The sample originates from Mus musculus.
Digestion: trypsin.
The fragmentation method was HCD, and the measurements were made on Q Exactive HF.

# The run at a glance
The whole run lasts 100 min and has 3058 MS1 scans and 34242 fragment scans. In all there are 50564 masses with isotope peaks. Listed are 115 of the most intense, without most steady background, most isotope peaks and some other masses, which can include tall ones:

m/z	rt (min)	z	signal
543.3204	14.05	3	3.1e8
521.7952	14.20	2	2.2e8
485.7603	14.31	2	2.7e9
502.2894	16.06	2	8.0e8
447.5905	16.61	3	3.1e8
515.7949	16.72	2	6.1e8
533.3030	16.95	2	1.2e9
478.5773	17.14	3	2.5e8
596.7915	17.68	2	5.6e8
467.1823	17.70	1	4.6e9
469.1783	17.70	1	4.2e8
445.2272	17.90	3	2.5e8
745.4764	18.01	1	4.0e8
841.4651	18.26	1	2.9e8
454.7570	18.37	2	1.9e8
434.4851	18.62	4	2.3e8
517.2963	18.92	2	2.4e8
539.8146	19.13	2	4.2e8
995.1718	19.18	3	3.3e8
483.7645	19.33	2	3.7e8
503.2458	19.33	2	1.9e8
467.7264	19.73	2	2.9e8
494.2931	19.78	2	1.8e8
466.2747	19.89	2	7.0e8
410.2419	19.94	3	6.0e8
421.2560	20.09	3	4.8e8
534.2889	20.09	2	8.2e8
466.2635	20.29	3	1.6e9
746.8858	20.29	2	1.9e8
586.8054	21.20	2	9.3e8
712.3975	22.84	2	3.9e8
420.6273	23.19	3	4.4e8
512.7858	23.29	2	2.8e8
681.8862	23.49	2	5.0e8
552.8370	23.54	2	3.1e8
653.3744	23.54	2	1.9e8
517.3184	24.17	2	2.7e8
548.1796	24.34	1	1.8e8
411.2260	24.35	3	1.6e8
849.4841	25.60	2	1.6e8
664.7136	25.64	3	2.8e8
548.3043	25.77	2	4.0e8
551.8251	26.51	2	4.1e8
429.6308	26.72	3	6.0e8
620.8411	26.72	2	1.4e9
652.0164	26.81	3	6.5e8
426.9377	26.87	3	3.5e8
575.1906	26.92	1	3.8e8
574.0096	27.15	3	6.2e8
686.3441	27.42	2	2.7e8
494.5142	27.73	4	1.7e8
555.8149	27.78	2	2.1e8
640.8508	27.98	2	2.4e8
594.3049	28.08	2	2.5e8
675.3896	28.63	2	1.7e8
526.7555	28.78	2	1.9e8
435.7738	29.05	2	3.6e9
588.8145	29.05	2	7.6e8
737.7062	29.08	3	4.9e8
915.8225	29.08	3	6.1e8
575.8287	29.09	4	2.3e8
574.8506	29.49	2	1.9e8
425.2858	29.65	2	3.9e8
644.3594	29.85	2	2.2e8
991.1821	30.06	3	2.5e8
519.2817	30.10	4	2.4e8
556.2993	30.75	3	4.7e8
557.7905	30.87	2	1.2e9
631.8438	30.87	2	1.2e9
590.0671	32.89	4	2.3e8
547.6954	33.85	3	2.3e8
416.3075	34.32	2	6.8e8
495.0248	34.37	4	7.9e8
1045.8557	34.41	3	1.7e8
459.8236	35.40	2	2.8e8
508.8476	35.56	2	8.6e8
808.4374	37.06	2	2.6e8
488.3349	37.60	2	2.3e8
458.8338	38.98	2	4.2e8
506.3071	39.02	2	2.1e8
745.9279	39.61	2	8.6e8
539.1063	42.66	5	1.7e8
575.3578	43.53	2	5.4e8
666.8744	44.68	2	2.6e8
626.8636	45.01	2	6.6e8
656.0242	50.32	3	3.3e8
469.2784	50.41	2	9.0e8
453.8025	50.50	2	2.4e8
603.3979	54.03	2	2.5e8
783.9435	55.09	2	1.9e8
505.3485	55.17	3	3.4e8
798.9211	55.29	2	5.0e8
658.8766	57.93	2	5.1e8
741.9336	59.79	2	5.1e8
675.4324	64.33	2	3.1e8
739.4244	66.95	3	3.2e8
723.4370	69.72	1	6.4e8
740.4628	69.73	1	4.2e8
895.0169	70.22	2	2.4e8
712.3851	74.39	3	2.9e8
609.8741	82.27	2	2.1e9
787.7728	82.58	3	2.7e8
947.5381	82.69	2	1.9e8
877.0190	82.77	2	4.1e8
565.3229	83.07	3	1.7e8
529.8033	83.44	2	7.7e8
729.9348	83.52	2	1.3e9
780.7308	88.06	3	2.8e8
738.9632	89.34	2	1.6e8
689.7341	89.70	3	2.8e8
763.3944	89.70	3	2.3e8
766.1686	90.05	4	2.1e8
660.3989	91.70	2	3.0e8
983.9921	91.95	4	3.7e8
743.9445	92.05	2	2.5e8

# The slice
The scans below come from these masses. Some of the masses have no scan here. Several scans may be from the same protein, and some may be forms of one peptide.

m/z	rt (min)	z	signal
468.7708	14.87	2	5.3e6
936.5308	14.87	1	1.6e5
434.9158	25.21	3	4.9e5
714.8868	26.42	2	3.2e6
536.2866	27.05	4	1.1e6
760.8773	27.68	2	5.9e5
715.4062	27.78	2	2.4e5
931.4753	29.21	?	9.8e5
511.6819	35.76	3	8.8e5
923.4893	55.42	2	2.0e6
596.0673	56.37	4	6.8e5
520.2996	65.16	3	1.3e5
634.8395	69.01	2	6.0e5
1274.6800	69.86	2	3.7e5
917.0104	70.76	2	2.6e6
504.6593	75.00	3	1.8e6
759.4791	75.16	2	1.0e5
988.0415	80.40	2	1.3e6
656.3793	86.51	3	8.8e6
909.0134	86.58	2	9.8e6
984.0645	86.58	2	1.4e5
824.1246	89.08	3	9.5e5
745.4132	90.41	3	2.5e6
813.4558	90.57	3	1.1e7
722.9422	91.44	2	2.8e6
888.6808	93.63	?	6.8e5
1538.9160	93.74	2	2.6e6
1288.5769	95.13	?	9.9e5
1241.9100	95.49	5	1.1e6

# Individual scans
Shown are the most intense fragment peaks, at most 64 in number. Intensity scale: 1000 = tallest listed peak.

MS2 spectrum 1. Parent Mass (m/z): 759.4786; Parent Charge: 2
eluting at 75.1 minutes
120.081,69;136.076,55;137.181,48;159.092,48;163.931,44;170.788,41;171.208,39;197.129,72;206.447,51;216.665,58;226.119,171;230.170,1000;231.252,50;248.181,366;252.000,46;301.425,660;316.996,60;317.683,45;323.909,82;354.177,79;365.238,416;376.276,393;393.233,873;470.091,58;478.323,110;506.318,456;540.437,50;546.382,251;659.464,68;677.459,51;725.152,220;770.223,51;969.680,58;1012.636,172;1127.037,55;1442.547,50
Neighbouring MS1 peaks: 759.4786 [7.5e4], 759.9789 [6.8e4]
Matches:
1. [TMT6plex]-YLPQQIGLK[TMT6plex] - 98%
Fragment matches:
376.276,y1
546.382,y3
659.464,y4
1012.636,y7
393.233,b1
506.318,b2
365.238,a1
478.323,a2
226.119,int(PQ)
354.177,int(PQQ)
136.076,imm Y
230.170,whole tag

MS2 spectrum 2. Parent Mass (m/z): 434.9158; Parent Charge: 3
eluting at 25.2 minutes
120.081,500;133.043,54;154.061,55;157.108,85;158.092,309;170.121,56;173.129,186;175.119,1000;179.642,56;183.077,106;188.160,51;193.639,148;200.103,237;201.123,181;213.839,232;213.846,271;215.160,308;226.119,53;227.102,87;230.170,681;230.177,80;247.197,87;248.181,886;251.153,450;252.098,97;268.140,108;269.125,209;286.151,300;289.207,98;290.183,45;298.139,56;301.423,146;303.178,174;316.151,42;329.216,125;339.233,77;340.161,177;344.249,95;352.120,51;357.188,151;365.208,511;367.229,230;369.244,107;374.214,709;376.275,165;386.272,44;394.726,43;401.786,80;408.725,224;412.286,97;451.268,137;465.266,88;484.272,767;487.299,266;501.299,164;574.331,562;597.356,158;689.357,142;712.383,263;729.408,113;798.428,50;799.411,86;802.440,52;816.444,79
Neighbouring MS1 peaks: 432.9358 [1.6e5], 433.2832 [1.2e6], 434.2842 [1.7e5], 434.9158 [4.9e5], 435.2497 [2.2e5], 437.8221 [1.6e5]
Matches:
1. [TMT6plex]-RDIDSLAQR - 99%
Fragment matches:
175.119,y1
303.178,y2
374.214,y3
487.299,y4
574.331,y5
689.357,y6
802.440,y7
386.272,b1
193.639,b1^2
501.299,b2
251.153,b2^2
729.408,b4
365.208,b4^2
816.444,b5
408.725,b5^2
465.266,b6^2
157.108,y1-H2O
158.092,y1-NH3
286.151,y2-NH3
357.188,y3-NH3
484.272,b2-NH3
597.356,b3-NH3
712.383,b4-NH3
798.428,b5-H2O
799.411,b5-NH3
173.129,int(SL-CO)
200.103,int(AQ)
201.123,int(SL)
298.139,int(IDS-H2O)
316.151,int(IDS)
230.170,whole tag

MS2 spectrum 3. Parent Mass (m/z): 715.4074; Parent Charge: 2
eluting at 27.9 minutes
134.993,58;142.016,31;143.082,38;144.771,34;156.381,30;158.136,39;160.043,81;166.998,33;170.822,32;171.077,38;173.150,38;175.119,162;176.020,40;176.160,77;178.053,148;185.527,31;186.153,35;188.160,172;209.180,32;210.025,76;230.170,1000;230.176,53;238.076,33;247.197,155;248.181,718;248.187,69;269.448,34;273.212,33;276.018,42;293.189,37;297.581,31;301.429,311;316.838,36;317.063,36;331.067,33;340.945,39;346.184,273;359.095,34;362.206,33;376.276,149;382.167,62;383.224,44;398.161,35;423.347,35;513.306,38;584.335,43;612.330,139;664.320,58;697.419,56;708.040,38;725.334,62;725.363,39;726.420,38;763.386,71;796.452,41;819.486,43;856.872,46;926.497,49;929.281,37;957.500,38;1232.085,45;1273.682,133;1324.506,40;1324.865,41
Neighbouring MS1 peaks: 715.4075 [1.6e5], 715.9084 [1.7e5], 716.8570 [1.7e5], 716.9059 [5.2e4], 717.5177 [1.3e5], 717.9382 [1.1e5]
Matches: no peptide assigned

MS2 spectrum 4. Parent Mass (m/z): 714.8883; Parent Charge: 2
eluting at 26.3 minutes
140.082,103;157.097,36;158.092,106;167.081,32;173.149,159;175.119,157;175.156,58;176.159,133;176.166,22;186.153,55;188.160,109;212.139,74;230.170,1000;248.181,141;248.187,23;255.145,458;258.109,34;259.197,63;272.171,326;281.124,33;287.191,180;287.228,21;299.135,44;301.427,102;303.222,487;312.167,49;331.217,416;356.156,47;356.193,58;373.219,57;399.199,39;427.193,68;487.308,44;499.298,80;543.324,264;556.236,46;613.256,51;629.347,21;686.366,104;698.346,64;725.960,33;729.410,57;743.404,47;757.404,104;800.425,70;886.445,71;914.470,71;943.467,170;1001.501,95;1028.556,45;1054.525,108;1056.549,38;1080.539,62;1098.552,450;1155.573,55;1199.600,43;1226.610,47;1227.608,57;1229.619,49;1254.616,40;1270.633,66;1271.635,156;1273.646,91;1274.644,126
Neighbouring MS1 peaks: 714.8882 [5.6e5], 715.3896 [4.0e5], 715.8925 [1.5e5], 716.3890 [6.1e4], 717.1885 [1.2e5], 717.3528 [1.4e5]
Matches:
1. [TMT6plex]-TPSNGAEGLTPR - 99%
Fragment matches:
175.119,y1
272.171,y2
373.219,y3
543.324,y5
743.404,y7
800.425,y8
914.470,y9
1001.501,y10
1098.552,y11
331.217,b1
629.347,b4
686.366,b5
757.404,b6
886.445,b7
943.467,b8
1056.549,b9
158.092,y1-NH3
255.145,y2-NH3
356.193,y3-NH3
1080.539,y11-H2O
303.222,a1
487.308,a3
729.410,a6
1028.556,a9
258.109,int(GAE)
281.124,int(PSN-H2O)
299.135,int(PSN)
356.156,int(PSNG)
427.193,int(PSNGA)
556.236,int(PSNGAE)
230.170,whole tag

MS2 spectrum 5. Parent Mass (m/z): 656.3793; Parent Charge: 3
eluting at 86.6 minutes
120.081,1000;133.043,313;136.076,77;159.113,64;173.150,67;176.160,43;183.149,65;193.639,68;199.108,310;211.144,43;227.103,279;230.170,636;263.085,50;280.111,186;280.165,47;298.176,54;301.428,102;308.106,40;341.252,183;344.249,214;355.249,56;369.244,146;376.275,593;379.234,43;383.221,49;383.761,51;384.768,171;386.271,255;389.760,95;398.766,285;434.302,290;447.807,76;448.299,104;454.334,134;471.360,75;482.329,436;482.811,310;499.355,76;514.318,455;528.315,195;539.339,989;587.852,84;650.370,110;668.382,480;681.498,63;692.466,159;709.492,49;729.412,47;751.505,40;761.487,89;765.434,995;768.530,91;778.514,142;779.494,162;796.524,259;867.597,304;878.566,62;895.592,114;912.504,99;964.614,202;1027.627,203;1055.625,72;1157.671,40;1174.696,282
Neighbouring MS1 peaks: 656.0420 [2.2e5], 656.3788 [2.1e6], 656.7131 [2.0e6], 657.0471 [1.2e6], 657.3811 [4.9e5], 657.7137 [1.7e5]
Matches:
1. [TMT6plex]-RIPLSVC[Carbamidomethyl]FPEYK[TMT6plex] - 99%
Fragment matches:
376.275,y1
539.339,y2
668.382,y3
765.434,y4
383.221,y4^2
912.504,y5
386.271,b1
193.639,b1^2
499.355,b2
709.492,b4
355.249,b4^2
796.524,b5
398.766,b5^2
895.592,b6
448.299,b6^2
1055.625,b7
528.315,b7^2
650.370,b9^2
482.329,b2-NH3
692.466,b4-NH3
778.514,b5-H2O
779.494,b5-NH3
389.760,b5-H2O^2
878.566,b6-NH3
471.360,a2
681.498,a4
768.530,a5
867.597,a6
1027.627,a7
183.149,int(IP-CO)
199.108,int(PE-CO)
211.144,int(IP)
227.103,int(PE)
280.111,int(C[Carbamidomethyl]F-CO)
280.165,int(PLS-H2O)
298.176,int(PLS)
308.106,int(C[Carbamidomethyl]F)
120.081,imm F
133.043,imm C(cam)
136.076,imm Y
230.170,whole tag

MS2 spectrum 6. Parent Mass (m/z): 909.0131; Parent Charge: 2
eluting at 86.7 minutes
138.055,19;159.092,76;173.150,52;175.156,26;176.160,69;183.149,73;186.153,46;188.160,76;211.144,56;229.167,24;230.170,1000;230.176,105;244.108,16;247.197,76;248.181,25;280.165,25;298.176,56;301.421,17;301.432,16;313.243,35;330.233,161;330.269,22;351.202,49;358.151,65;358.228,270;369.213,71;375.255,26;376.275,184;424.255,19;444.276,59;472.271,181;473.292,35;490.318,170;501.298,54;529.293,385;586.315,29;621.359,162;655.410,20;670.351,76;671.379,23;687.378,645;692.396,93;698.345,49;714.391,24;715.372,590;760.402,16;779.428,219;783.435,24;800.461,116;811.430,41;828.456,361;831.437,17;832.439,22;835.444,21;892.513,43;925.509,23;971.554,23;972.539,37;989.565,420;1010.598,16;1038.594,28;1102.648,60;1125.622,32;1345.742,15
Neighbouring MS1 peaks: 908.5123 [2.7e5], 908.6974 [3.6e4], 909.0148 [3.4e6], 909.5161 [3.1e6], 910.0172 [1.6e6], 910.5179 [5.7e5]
Matches:
1. [TMT6plex]-QNGWLPISAMNK[TMT6plex] - 99%
Fragment matches:
376.275,y1
490.318,y2
621.359,y3
692.396,y4
779.428,y5
892.513,y6
989.565,y7
1102.648,y8
1345.742,y10
358.228,b1
472.271,b2
529.293,b3
715.372,b4
828.456,b5
925.509,b6
1038.594,b7
1125.622,b8
473.292,y2-NH3
971.554,y7-H2O
972.539,y7-NH3
698.345,b4-NH3
811.430,b5-NH3
330.233,a1
444.276,a2
501.298,a3
687.378,a4
800.461,a5
1010.598,a7
183.149,int(LP-CO)
211.144,int(LP)
244.108,int(GW)
280.165,int(PIS-H2O)
298.176,int(PIS)
358.151,int(NGW)
369.213,int(PISA)
159.092,imm W
230.170,whole tag

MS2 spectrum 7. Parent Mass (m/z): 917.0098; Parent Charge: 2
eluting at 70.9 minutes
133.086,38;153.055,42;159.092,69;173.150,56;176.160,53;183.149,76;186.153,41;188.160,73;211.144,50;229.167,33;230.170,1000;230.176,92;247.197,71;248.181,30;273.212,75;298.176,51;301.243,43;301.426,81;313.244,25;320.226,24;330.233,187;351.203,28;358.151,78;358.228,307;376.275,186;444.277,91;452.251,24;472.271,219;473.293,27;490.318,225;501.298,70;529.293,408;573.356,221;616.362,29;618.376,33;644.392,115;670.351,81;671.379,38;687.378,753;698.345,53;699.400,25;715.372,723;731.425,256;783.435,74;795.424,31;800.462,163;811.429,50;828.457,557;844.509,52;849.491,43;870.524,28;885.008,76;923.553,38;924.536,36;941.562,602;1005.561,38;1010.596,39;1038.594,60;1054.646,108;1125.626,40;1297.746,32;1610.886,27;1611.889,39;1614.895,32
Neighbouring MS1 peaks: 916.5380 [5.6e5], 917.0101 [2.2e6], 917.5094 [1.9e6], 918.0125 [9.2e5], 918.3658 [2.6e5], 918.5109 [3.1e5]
Against scan 6, the neutral mass is about 15.99 Da heavier. Recurring here: scan 6's b2, b3, b4, b5, b7, b8, y1 and y2. Moved by the same mass: scan 6's y5 to 795.424, y7 to 1005.561.
Matches:
1. [TMT6plex]-QNGWLPISAM[Oxidation]NK[TMT6plex] - 99%
Fragment matches:
376.275,y1
490.318,y2
795.424,y5
1005.561,y7
358.228,b1
472.271,b2
529.293,b3
715.372,b4
828.457,b5
1038.594,b7
1125.626,b8
473.293,y2-NH3
573.356,y3-CH4SO
644.392,y4-CH4SO
731.425,y5-CH4SO
844.509,y6-CH4SO
941.562,y7-CH4SO
1054.646,y8-CH4SO
1297.746,y10-CH4SO
698.345,b4-NH3
811.429,b5-NH3
330.233,a1
444.277,a2
501.298,a3
687.378,a4
800.462,a5
1010.596,a7
885.008,parent-CH4SO^2
298.176,int(PIS)
358.151,int(NGW)
159.092,imm W
230.170,whole tag

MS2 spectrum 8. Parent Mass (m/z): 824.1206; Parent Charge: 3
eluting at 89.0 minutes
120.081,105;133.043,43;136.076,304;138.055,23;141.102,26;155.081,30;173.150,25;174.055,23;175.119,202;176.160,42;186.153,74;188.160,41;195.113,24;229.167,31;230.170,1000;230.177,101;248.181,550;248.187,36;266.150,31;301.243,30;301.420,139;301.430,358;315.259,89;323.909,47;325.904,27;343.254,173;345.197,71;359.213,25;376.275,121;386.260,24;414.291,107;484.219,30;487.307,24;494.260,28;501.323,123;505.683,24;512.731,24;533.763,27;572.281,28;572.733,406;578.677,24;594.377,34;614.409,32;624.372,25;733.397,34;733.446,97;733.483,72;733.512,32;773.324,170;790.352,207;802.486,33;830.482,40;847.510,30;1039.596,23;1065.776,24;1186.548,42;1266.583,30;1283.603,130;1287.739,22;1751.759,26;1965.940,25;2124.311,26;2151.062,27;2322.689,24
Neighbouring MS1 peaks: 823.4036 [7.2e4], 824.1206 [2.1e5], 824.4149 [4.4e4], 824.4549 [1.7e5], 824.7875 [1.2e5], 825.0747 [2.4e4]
Matches:
1. [TMT6plex]-LASLSEK[TMT6plex]PPAIDW[Dioxidation]AYYR - 90%
Fragment matches:
175.119,y1
572.281,y4
790.352,y5
1186.548,y9
1283.603,y10
343.254,b1
414.291,b2
501.323,b3
614.409,b4
830.482,b6
594.377,b7^2
484.219,y3-NH3
773.324,y5-NH3
1266.583,y10-NH3
315.259,a1
802.486,a6
266.150,int(PPA)
494.260,int(PPAID)
136.076,imm Y
230.170,whole tag

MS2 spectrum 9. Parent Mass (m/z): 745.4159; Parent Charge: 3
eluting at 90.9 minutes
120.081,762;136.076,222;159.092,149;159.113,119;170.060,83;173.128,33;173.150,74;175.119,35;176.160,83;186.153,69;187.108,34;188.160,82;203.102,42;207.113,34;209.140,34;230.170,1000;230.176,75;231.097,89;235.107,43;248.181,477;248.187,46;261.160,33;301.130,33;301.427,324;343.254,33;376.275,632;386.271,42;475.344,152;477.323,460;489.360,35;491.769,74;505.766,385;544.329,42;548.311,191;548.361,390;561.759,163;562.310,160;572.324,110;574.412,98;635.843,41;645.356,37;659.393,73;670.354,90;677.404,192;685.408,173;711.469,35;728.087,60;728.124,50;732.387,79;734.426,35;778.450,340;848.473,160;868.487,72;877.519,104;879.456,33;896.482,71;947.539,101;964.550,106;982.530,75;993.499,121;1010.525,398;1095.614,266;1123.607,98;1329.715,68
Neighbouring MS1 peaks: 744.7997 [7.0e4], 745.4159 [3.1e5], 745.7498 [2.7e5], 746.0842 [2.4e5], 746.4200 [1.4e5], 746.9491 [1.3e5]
Matches:
1. [TMT6plex]-RFESFNLFSVTEATK[TMT6plex] - 99%
Fragment matches:
376.275,y1
477.323,y2
548.361,y3
677.404,y4
778.450,y5
877.519,y6
964.550,y7
386.271,b1
896.482,b5
1010.525,b6
505.766,b6^2
1123.607,b7
562.310,b7^2
635.843,b8^2
879.456,b13^2
659.393,y4-H2O
645.356,b3-NH3
732.387,b4-NH3
993.499,b6-NH3
670.354,b9-H2O^2
868.487,a5
982.530,a6
1095.614,a7
159.113,int(SV-CO)
187.108,int(SV)
203.102,int(TE-CO)
207.113,int(SF-CO)
231.097,int(TE)
235.107,int(SF)
261.160,int(LF)
120.081,imm F
230.170,whole tag

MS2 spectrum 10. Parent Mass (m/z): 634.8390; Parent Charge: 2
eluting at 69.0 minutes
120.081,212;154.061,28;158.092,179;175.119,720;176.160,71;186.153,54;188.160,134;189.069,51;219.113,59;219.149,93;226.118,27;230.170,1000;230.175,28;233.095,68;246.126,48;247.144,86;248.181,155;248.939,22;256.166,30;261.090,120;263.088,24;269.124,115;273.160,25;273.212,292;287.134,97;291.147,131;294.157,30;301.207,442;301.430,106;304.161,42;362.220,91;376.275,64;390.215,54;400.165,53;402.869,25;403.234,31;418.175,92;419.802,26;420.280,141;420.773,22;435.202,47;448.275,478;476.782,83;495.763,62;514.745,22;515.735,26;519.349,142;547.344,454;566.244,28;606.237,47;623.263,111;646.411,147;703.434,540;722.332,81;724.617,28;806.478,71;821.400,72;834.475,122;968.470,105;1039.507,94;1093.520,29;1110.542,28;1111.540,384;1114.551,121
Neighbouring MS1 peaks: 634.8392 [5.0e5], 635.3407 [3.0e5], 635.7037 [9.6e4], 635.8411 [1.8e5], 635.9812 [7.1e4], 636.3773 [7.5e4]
Matches:
1. [TMT6plex]-AFVVGMMER - 99%
Fragment matches:
175.119,y1
304.161,y2
435.202,y3
566.244,y4
623.263,y5
722.332,y6
821.400,y7
968.470,y8
301.207,b1
448.275,b2
547.344,b3
646.411,b4
703.434,b5
834.475,b6
158.092,y1-NH3
287.134,y2-NH3
418.175,y3-NH3
606.237,y5-NH3
273.212,a1
420.280,a2
519.349,a3
806.478,a6
189.069,int(GM)
219.149,int(FV-CO)
233.095,int(ME-CO)
247.144,int(FV)
256.166,int(VVG)
261.090,int(ME)
263.088,int(MM)
403.234,int(FVVG)
120.081,imm F
230.170,whole tag

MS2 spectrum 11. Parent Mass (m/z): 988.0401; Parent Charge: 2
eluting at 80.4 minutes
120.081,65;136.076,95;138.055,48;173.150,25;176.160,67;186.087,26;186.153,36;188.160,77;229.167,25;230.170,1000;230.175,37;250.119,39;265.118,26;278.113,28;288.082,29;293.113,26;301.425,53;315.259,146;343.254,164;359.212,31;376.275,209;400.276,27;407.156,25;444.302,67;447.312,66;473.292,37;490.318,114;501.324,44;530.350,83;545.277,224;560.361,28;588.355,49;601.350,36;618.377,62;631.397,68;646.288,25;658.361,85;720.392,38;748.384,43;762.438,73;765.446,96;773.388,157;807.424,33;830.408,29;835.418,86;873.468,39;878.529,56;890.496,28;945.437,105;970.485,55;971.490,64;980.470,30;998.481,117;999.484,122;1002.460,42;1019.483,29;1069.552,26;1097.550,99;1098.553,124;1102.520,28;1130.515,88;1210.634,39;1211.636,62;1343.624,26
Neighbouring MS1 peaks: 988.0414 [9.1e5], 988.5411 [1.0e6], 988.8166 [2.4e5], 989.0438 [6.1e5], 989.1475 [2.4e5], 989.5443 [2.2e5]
Matches:
1. [TMT6plex]-LTGSC[Carbamidomethyl]SYVIFQNK[TMT6plex] - 99%
Fragment matches:
376.275,y1
490.318,y2
618.377,y3
765.446,y4
878.529,y5
343.254,b1
444.302,b2
501.324,b3
588.355,b4
748.384,b5
835.418,b6
998.481,b7
1097.550,b8
1210.634,b9
473.292,y2-NH3
601.350,y3-NH3
980.470,b7-H2O
315.259,a1
560.361,a4
720.392,a5
807.424,a6
970.485,a7
1069.552,a8
120.081,imm F
136.076,imm Y
230.170,whole tag
971.490,a7 isotope
999.484,b7 isotope
1098.553,b8 isotope

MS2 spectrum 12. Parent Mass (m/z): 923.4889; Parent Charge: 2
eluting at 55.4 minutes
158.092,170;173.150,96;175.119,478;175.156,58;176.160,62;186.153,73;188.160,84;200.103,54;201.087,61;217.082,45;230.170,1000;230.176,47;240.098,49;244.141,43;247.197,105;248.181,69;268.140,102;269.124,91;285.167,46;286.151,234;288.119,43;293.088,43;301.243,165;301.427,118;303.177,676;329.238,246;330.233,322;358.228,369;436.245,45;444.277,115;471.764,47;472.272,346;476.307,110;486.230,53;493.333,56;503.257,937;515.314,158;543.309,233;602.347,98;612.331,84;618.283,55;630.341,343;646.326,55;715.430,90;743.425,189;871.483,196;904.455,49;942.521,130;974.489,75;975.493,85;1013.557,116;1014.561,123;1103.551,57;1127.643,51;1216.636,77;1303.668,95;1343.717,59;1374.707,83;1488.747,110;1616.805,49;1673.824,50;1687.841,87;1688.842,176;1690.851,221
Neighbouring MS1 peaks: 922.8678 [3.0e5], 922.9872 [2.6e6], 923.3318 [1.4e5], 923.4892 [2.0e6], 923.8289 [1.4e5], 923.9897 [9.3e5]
Matches:
1. [TMT6plex]-QNASLQAAITDAEQR with an M+1 precursor - 90%
Fragment matches:
175.119,y1
303.177,y2
503.257,y4
618.283,y5
974.489,y9
358.228,b1
472.272,b2
543.309,b3
630.341,b4
743.425,b5
871.483,b6
942.521,b7
1013.557,b8
158.092,y1-NH3
285.167,y2-H2O
286.151,y2-NH3
486.230,y4-NH3
612.331,b4-H2O
330.233,a1
444.277,a2
515.314,a3
602.347,a4
715.430,a5
200.103,int(QA)
201.087,int(AE)
217.082,int(TD)
288.119,int(TDA)
230.170,whole tag
975.493,y9 isotope
1014.561,b8 isotope

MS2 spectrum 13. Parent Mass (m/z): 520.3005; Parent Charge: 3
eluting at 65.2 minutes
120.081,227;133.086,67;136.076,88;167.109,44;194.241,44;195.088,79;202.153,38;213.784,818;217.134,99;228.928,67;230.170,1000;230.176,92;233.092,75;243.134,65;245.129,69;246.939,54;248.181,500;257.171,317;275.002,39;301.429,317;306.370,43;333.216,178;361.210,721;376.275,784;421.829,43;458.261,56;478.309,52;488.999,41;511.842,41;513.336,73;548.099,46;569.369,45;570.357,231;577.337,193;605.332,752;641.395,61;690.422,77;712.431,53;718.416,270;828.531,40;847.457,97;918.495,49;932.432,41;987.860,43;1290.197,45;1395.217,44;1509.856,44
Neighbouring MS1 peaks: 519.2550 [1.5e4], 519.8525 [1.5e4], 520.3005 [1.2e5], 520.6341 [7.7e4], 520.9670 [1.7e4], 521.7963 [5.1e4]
Matches:
1. [TMT6plex]-MPFLEAAGHK[TMT6plex] - 99%
Fragment matches:
376.275,y1
513.336,y2
257.171,y2^2
570.357,y3
641.395,y4
712.431,y5
361.210,b1
458.261,b2
605.332,b3
718.416,b4
847.457,b5
918.495,b6
333.216,a1
577.337,a3
690.422,a4
195.088,int(GH)
217.134,int(PF-CO)
243.134,int(LE)
245.129,int(PF)
120.081,imm F
230.170,whole tag

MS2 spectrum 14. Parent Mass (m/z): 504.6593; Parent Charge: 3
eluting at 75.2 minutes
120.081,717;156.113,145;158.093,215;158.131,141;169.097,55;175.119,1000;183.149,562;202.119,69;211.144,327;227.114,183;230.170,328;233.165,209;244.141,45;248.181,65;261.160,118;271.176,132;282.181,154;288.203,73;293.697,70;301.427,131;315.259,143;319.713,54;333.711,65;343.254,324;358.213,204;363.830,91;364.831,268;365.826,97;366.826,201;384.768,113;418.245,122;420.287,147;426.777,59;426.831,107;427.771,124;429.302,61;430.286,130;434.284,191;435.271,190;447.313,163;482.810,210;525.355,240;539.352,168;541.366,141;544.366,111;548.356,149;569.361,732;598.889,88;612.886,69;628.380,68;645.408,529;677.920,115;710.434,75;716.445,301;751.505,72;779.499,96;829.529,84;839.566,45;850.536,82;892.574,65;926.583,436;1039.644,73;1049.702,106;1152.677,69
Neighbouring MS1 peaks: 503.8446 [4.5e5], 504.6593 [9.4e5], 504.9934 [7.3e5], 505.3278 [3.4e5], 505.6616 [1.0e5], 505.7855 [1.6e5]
Matches:
1. [TMT6plex]-ISRPIAPIFIR - 99%
Fragment matches:
175.119,y1
288.203,y2
435.271,y3
548.356,y4
645.408,y5
716.445,y6
829.529,y7
926.583,y8
343.254,b1
430.286,b2
293.697,b3^2
434.284,b6^2
482.810,b7^2
539.352,b8^2
612.886,b9^2
158.093,y1-NH3
271.176,y2-NH3
418.245,y3-NH3
628.380,y5-NH3
569.361,b3-NH3
333.711,b4-NH3^2
779.499,b5-NH3
850.536,b6-NH3
315.259,a1
169.097,int(AP)
183.149,int(PI-CO)
211.144,int(PI)
233.165,int(IF-CO)
244.141,int(SR)
261.160,int(IF)
282.181,int(PIA)
358.213,int(PIF)
120.081,imm F
230.170,whole tag

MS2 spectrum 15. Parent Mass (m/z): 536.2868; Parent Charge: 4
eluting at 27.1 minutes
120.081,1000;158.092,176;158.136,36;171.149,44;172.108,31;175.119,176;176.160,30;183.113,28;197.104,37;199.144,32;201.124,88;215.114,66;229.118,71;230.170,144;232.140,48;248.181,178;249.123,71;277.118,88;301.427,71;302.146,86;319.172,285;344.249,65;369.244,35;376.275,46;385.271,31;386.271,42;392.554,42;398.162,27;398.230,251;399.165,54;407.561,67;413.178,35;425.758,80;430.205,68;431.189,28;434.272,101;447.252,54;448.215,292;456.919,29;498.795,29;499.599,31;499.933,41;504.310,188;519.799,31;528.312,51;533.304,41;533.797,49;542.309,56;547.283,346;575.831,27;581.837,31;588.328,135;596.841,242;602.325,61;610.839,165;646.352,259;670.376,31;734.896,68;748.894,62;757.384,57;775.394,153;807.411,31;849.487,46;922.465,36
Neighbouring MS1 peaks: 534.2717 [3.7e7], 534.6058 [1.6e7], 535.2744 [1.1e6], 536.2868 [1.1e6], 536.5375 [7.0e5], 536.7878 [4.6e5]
Matches:
1. [TMT6plex]-RPLRDESHFEVVESGR - 99%
Fragment matches:
175.119,y1
232.140,y2
319.172,y3
448.215,y4
547.283,y5
646.352,y6
775.394,y7
922.465,y8
386.271,b1
434.272,b5^2
498.795,b6^2
542.309,b7^2
610.839,b8^2
407.561,b8^3
748.894,b10^2
499.599,b10^3
158.092,y1-NH3
215.114,y2-NH3
302.146,y3-NH3
430.205,y4-H2O
431.189,y4-NH3
757.384,y7-H2O
425.758,b5-NH3^2
533.304,b7-H2O^2
533.797,b7-NH3^2
602.325,b8-NH3^2
171.149,int(VV-CO)
199.144,int(VV)
201.124,int(EV-CO)
229.118,int(EV)
249.123,int(FE-CO)
277.118,int(FE)
120.081,imm F
230.170,whole tag
499.933,b10^3 isotope

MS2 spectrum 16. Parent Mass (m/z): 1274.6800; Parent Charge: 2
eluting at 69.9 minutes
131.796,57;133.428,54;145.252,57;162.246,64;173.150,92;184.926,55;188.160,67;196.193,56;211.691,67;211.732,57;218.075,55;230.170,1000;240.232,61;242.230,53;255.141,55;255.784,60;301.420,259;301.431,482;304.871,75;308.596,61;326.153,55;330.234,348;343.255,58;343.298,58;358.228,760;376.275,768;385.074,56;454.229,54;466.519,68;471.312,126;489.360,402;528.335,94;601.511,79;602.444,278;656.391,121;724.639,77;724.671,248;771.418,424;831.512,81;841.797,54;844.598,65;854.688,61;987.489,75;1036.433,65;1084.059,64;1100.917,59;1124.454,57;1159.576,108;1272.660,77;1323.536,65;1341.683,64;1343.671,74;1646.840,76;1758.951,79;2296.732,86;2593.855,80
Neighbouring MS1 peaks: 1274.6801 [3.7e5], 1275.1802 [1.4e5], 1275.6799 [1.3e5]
Matches:
1. [TMT6plex]-QLGQDESTAITSEQNDILK[TMT6plex] - 99%
Fragment matches:
376.275,y1
489.360,y2
602.444,y3
831.512,y5
358.228,b1
471.312,b2
528.335,b3
656.391,b4
771.418,b5
987.489,b7
1159.576,b9
1272.660,b10
330.234,a1
230.170,whole tag

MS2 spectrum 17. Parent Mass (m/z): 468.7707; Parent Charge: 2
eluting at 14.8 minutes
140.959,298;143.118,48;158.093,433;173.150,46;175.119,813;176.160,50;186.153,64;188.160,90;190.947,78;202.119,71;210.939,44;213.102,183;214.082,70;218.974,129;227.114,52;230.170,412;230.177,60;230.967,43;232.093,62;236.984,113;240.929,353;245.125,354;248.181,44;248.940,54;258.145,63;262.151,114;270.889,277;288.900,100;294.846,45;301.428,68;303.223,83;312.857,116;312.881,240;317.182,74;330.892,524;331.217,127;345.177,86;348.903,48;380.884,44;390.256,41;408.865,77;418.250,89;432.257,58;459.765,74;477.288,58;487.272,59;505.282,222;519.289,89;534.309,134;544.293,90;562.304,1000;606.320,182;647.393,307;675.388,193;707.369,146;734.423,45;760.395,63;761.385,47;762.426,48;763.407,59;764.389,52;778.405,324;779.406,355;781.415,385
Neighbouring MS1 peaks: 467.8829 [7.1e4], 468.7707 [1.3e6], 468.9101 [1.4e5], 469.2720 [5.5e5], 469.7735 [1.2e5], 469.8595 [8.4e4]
Matches:
1. [TMT6plex]-TSSGISR - 99%
Fragment matches:
175.119,y1
262.151,y2
432.257,y4
519.289,y5
606.320,y6
331.217,b1
418.250,b2
505.282,b3
562.304,b4
675.388,b5
762.426,b6
158.093,y1-NH3
245.125,y2-NH3
487.272,b3-H2O
544.293,b4-H2O
303.223,a1
390.256,a2
477.288,a3
534.309,a4
647.393,a5
734.423,a6
459.765,parent-H2O^2
214.082,int(SSG-H2O)
232.093,int(SSG)
258.145,int(SGI)
345.177,int(SSGI)
230.170,whole tag

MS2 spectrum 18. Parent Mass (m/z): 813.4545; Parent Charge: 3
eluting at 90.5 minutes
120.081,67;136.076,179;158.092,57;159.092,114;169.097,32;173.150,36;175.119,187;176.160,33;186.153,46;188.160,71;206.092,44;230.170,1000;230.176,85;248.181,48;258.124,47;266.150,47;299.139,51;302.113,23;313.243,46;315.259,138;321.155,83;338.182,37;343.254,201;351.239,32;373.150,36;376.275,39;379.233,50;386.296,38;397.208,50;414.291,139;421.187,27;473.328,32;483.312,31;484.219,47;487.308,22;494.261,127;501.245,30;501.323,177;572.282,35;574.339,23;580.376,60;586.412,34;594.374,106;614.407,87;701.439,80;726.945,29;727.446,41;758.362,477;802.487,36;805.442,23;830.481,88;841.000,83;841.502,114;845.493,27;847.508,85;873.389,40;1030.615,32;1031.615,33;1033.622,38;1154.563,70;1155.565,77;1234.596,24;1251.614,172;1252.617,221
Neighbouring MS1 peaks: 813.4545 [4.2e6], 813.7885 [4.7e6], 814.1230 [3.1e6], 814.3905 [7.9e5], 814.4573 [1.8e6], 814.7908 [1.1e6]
Against scan 8, this peptide measures about 32.00 Da lighter. The peaks in common include scan 8's b1, b2, b3, b4, b6, b7^2, y1 and y4. Moved by the same mass: that scan's y5 to 758.362, y9 to 1154.563, y10 to 1251.614.
Matches:
1. [TMT6plex]-LASLSEK[TMT6plex]PPAIDWAYYR - 99%
Fragment matches:
175.119,y1
338.182,y2
501.245,y3
572.282,y4
758.362,y5
873.389,y6
1154.563,y9
1251.614,y10
343.254,b1
414.291,b2
501.323,b3
614.407,b4
701.439,b5
830.481,b6
594.374,b7^2
726.945,b10^2
841.000,b12^2
158.092,y1-NH3
321.155,y2-NH3
484.219,y3-NH3
1234.596,y10-NH3
483.312,b3-H2O
315.259,a1
386.296,a2
473.328,a3
586.412,a4
802.487,a6
169.097,int(PA)
258.124,int(WA)
266.150,int(PPA)
302.113,int(DW)
373.150,int(DWA)
379.233,int(PPAI)
397.208,int(PAID)
421.187,int(WAY)
487.308,int(EK[TMT6plex])
494.261,int(PPAID)
574.339,int(SEK[TMT6plex])
136.076,imm Y
159.092,imm W
230.170,whole tag
727.446,b10^2 isotope
841.502,b12^2 isotope
1155.565,y9 isotope
1252.617,y10 isotope

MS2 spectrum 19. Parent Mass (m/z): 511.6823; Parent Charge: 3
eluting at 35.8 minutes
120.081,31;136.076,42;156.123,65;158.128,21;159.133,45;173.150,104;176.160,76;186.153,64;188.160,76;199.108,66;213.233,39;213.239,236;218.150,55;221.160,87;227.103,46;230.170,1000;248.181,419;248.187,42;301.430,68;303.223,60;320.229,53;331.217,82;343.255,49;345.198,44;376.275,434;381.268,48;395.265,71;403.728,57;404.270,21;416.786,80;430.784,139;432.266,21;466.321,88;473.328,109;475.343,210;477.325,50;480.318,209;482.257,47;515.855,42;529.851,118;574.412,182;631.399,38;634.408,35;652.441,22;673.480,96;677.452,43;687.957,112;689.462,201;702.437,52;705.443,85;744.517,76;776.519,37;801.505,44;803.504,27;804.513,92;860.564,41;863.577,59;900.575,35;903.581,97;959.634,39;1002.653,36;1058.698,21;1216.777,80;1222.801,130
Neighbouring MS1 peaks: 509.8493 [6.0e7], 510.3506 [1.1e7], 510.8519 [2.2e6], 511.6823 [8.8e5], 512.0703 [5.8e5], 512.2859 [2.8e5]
Matches:
1. [TMT6plex]-TTK[TMT6plex]AVVVK[TMT6plex] - 99%
Fragment matches:
376.275,y1
475.343,y2
574.412,y3
673.480,y4
744.517,y5
331.217,b1
432.266,b2
395.265,b3^2
860.564,b4
430.784,b4^2
959.634,b5
480.318,b5^2
1058.698,b6
529.851,b6^2
303.223,a1
404.270,a2
230.170,whole tag

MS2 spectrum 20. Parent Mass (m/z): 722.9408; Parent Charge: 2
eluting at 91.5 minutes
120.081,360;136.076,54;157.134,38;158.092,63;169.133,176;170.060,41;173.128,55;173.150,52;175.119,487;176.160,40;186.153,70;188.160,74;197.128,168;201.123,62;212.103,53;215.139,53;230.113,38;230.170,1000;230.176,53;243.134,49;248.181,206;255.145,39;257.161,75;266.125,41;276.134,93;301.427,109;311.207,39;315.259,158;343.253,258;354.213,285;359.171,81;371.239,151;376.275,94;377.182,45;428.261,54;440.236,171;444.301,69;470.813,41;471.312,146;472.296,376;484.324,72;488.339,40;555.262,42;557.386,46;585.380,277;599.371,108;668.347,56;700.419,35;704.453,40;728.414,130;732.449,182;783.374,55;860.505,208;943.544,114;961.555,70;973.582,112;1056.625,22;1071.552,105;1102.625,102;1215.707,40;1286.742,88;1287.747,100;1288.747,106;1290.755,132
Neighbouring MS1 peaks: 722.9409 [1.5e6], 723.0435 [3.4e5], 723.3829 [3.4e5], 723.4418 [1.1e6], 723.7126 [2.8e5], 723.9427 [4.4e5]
Matches:
1. [TMT6plex]-IEIFQTLPVR - 99%
Fragment matches:
175.119,y1
371.239,y3
484.324,y4
973.582,y8
1102.625,y9
343.253,b1
472.296,b2
585.380,b3
732.449,b4
860.505,b5
961.555,b6
158.092,y1-NH3
257.161,y2-NH3
354.213,y3-NH3
943.544,b6-H2O
1056.625,b7-H2O
315.259,a1
444.301,a2
557.386,a3
704.453,a4
169.133,int(PV-CO)
197.128,int(PV)
212.103,int(QT-H2O)
215.139,int(TL)
230.113,int(QT)
243.134,int(EI)
276.134,int(FQ)
359.171,int(FQT-H2O)
377.182,int(FQT)
120.081,imm F
230.170,whole tag

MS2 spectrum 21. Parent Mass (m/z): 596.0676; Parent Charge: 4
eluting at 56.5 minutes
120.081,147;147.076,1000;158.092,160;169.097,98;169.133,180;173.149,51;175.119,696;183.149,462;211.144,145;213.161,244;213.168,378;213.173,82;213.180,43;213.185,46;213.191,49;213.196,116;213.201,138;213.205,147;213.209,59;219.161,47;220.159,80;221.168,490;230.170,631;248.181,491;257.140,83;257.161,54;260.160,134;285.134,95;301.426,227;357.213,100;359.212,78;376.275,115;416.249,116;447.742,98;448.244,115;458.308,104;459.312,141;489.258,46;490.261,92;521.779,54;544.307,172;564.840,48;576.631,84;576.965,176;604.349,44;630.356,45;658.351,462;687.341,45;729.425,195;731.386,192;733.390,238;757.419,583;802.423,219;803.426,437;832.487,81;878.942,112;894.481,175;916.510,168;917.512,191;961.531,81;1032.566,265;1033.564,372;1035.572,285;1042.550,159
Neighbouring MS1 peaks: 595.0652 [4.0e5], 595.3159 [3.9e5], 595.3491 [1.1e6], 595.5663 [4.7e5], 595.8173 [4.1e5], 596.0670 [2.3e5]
Matches: no reliable match

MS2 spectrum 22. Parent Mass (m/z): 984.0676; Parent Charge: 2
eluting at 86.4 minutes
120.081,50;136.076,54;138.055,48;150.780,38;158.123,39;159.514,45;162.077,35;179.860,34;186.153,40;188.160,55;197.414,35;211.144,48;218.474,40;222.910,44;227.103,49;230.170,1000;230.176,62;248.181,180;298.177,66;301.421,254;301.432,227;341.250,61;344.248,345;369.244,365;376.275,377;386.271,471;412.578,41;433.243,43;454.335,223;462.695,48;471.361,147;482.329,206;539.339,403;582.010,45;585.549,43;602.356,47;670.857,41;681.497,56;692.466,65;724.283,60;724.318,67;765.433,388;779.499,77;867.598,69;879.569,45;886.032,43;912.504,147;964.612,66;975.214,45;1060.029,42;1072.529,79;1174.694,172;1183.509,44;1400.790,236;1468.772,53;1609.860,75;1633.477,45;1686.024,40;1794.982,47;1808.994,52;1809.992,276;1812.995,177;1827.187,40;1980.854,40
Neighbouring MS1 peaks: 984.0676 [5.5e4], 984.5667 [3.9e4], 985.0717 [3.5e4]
Same neutral mass as scan 5, at another charge and at about the same time. The peaks in common include scan 5's b1, y1, y2, y4 and y5.
Matches:
1. [TMT6plex]-RIPLSVC[Carbamidomethyl]FPEYK[TMT6plex] - 99%
Fragment matches:
376.275,y1
539.339,y2
765.433,y4
912.504,y5
1072.529,y6
1468.772,y10
386.271,b1
482.329,b2-NH3
692.466,b4-NH3
779.499,b5-NH3
471.361,a2
298.177,int(PLS)
120.081,imm F
136.076,imm Y
230.170,whole tag

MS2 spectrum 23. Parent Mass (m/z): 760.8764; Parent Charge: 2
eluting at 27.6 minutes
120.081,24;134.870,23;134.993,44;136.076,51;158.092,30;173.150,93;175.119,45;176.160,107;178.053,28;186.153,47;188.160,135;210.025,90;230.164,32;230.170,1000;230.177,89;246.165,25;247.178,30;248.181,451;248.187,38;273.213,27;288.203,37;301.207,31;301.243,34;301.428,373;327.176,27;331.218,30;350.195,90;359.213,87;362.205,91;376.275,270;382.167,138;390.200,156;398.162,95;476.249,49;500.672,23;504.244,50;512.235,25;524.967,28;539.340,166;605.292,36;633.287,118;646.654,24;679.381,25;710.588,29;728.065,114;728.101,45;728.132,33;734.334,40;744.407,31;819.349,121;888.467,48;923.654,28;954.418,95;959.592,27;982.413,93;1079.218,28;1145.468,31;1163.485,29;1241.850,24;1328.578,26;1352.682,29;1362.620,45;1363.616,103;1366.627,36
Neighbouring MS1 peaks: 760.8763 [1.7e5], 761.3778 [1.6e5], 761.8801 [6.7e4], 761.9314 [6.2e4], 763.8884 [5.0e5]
Matches:
1. [TMT6plex]-C[Carbamidomethyl]NEEGYYK[TMT6plex] - 99%
Fragment matches:
376.275,y1
539.340,y2
888.467,y5
390.200,b1
504.244,b2
633.287,b3
819.349,b5
982.413,b6
1145.468,b7
362.205,a1
476.249,a2
605.292,a3
954.418,a6
136.076,imm Y
230.170,whole tag

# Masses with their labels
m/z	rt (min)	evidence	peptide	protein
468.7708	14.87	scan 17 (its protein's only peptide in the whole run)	[TMT6plex]-TSSGISR	Fam98b (rests on one peptide)
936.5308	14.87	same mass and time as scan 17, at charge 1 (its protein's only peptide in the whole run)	[TMT6plex]-TSSGISR	Fam98b (rests on one peptide)
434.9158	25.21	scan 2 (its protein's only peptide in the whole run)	[TMT6plex]-RDIDSLAQR	Lman1 (rests on one peptide)
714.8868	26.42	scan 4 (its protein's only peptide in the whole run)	[TMT6plex]-TPSNGAEGLTPR	Cdc5l (rests on one peptide)
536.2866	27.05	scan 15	[TMT6plex]-RPLRDESHFEVVESGR	Vwf
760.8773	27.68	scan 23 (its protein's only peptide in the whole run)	[TMT6plex]-C[Carbamidomethyl]NEEGYYK[TMT6plex]	Spock1 (rests on one peptide)
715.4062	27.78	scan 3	unknown	-
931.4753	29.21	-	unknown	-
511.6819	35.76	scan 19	[TMT6plex]-TTK[TMT6plex]AVVVK[TMT6plex]	Krt8 (or a close relative)
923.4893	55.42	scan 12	[TMT6plex]-QNASLQAAITDAEQR with an M+1 precursor	-
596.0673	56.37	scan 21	unknown	-
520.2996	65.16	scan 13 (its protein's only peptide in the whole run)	[TMT6plex]-MPFLEAAGHK[TMT6plex]	Chst2 (rests on one peptide)
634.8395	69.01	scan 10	[TMT6plex]-AFVVGMMER	Vwf
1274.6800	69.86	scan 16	[TMT6plex]-QLGQDESTAITSEQNDILK[TMT6plex]	Prrc2c
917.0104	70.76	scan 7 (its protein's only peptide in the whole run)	[TMT6plex]-QNGWLPISAM[Oxidation]NK[TMT6plex]	Ndufv2 (rests on one peptide)
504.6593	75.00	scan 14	[TMT6plex]-ISRPIAPIFIR	Vwf
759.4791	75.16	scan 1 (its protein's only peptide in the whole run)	[TMT6plex]-YLPQQIGLK[TMT6plex]	receptor protein-tyrosine kinase (Q8C276) (rests on one peptide)
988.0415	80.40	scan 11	[TMT6plex]-LTGSC[Carbamidomethyl]SYVIFQNK[TMT6plex]	Vwf
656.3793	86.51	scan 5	[TMT6plex]-RIPLSVC[Carbamidomethyl]FPEYK[TMT6plex]	Gnaz
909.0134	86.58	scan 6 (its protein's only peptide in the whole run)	[TMT6plex]-QNGWLPISAMNK[TMT6plex]	Ndufv2 (rests on one peptide)
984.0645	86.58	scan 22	[TMT6plex]-RIPLSVC[Carbamidomethyl]FPEYK[TMT6plex]	Gnaz
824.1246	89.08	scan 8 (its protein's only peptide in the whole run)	[TMT6plex]-LASLSEK[TMT6plex]PPAIDW[Dioxidation]AYYR	Atp5pd (rests on one peptide)
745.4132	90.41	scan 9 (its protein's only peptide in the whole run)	[TMT6plex]-RFESFNLFSVTEATK[TMT6plex]	Camkmt (rests on one peptide)
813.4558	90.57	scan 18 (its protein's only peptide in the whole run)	[TMT6plex]-LASLSEK[TMT6plex]PPAIDWAYYR	Atp5pd (rests on one peptide)
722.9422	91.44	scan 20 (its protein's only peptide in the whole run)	[TMT6plex]-IEIFQTLPVR	Ncam2 (rests on one peptide)
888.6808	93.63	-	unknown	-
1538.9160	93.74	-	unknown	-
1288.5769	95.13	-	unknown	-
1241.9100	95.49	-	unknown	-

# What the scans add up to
- Scans 10, 11, 14 and 15: 4 peptides of von Willebrand factor (Vwf, Q8CIZ8). These scans cover residues 945-960, 1298-1306, 1642-1652 and 1968-1980 of its 2813 residues.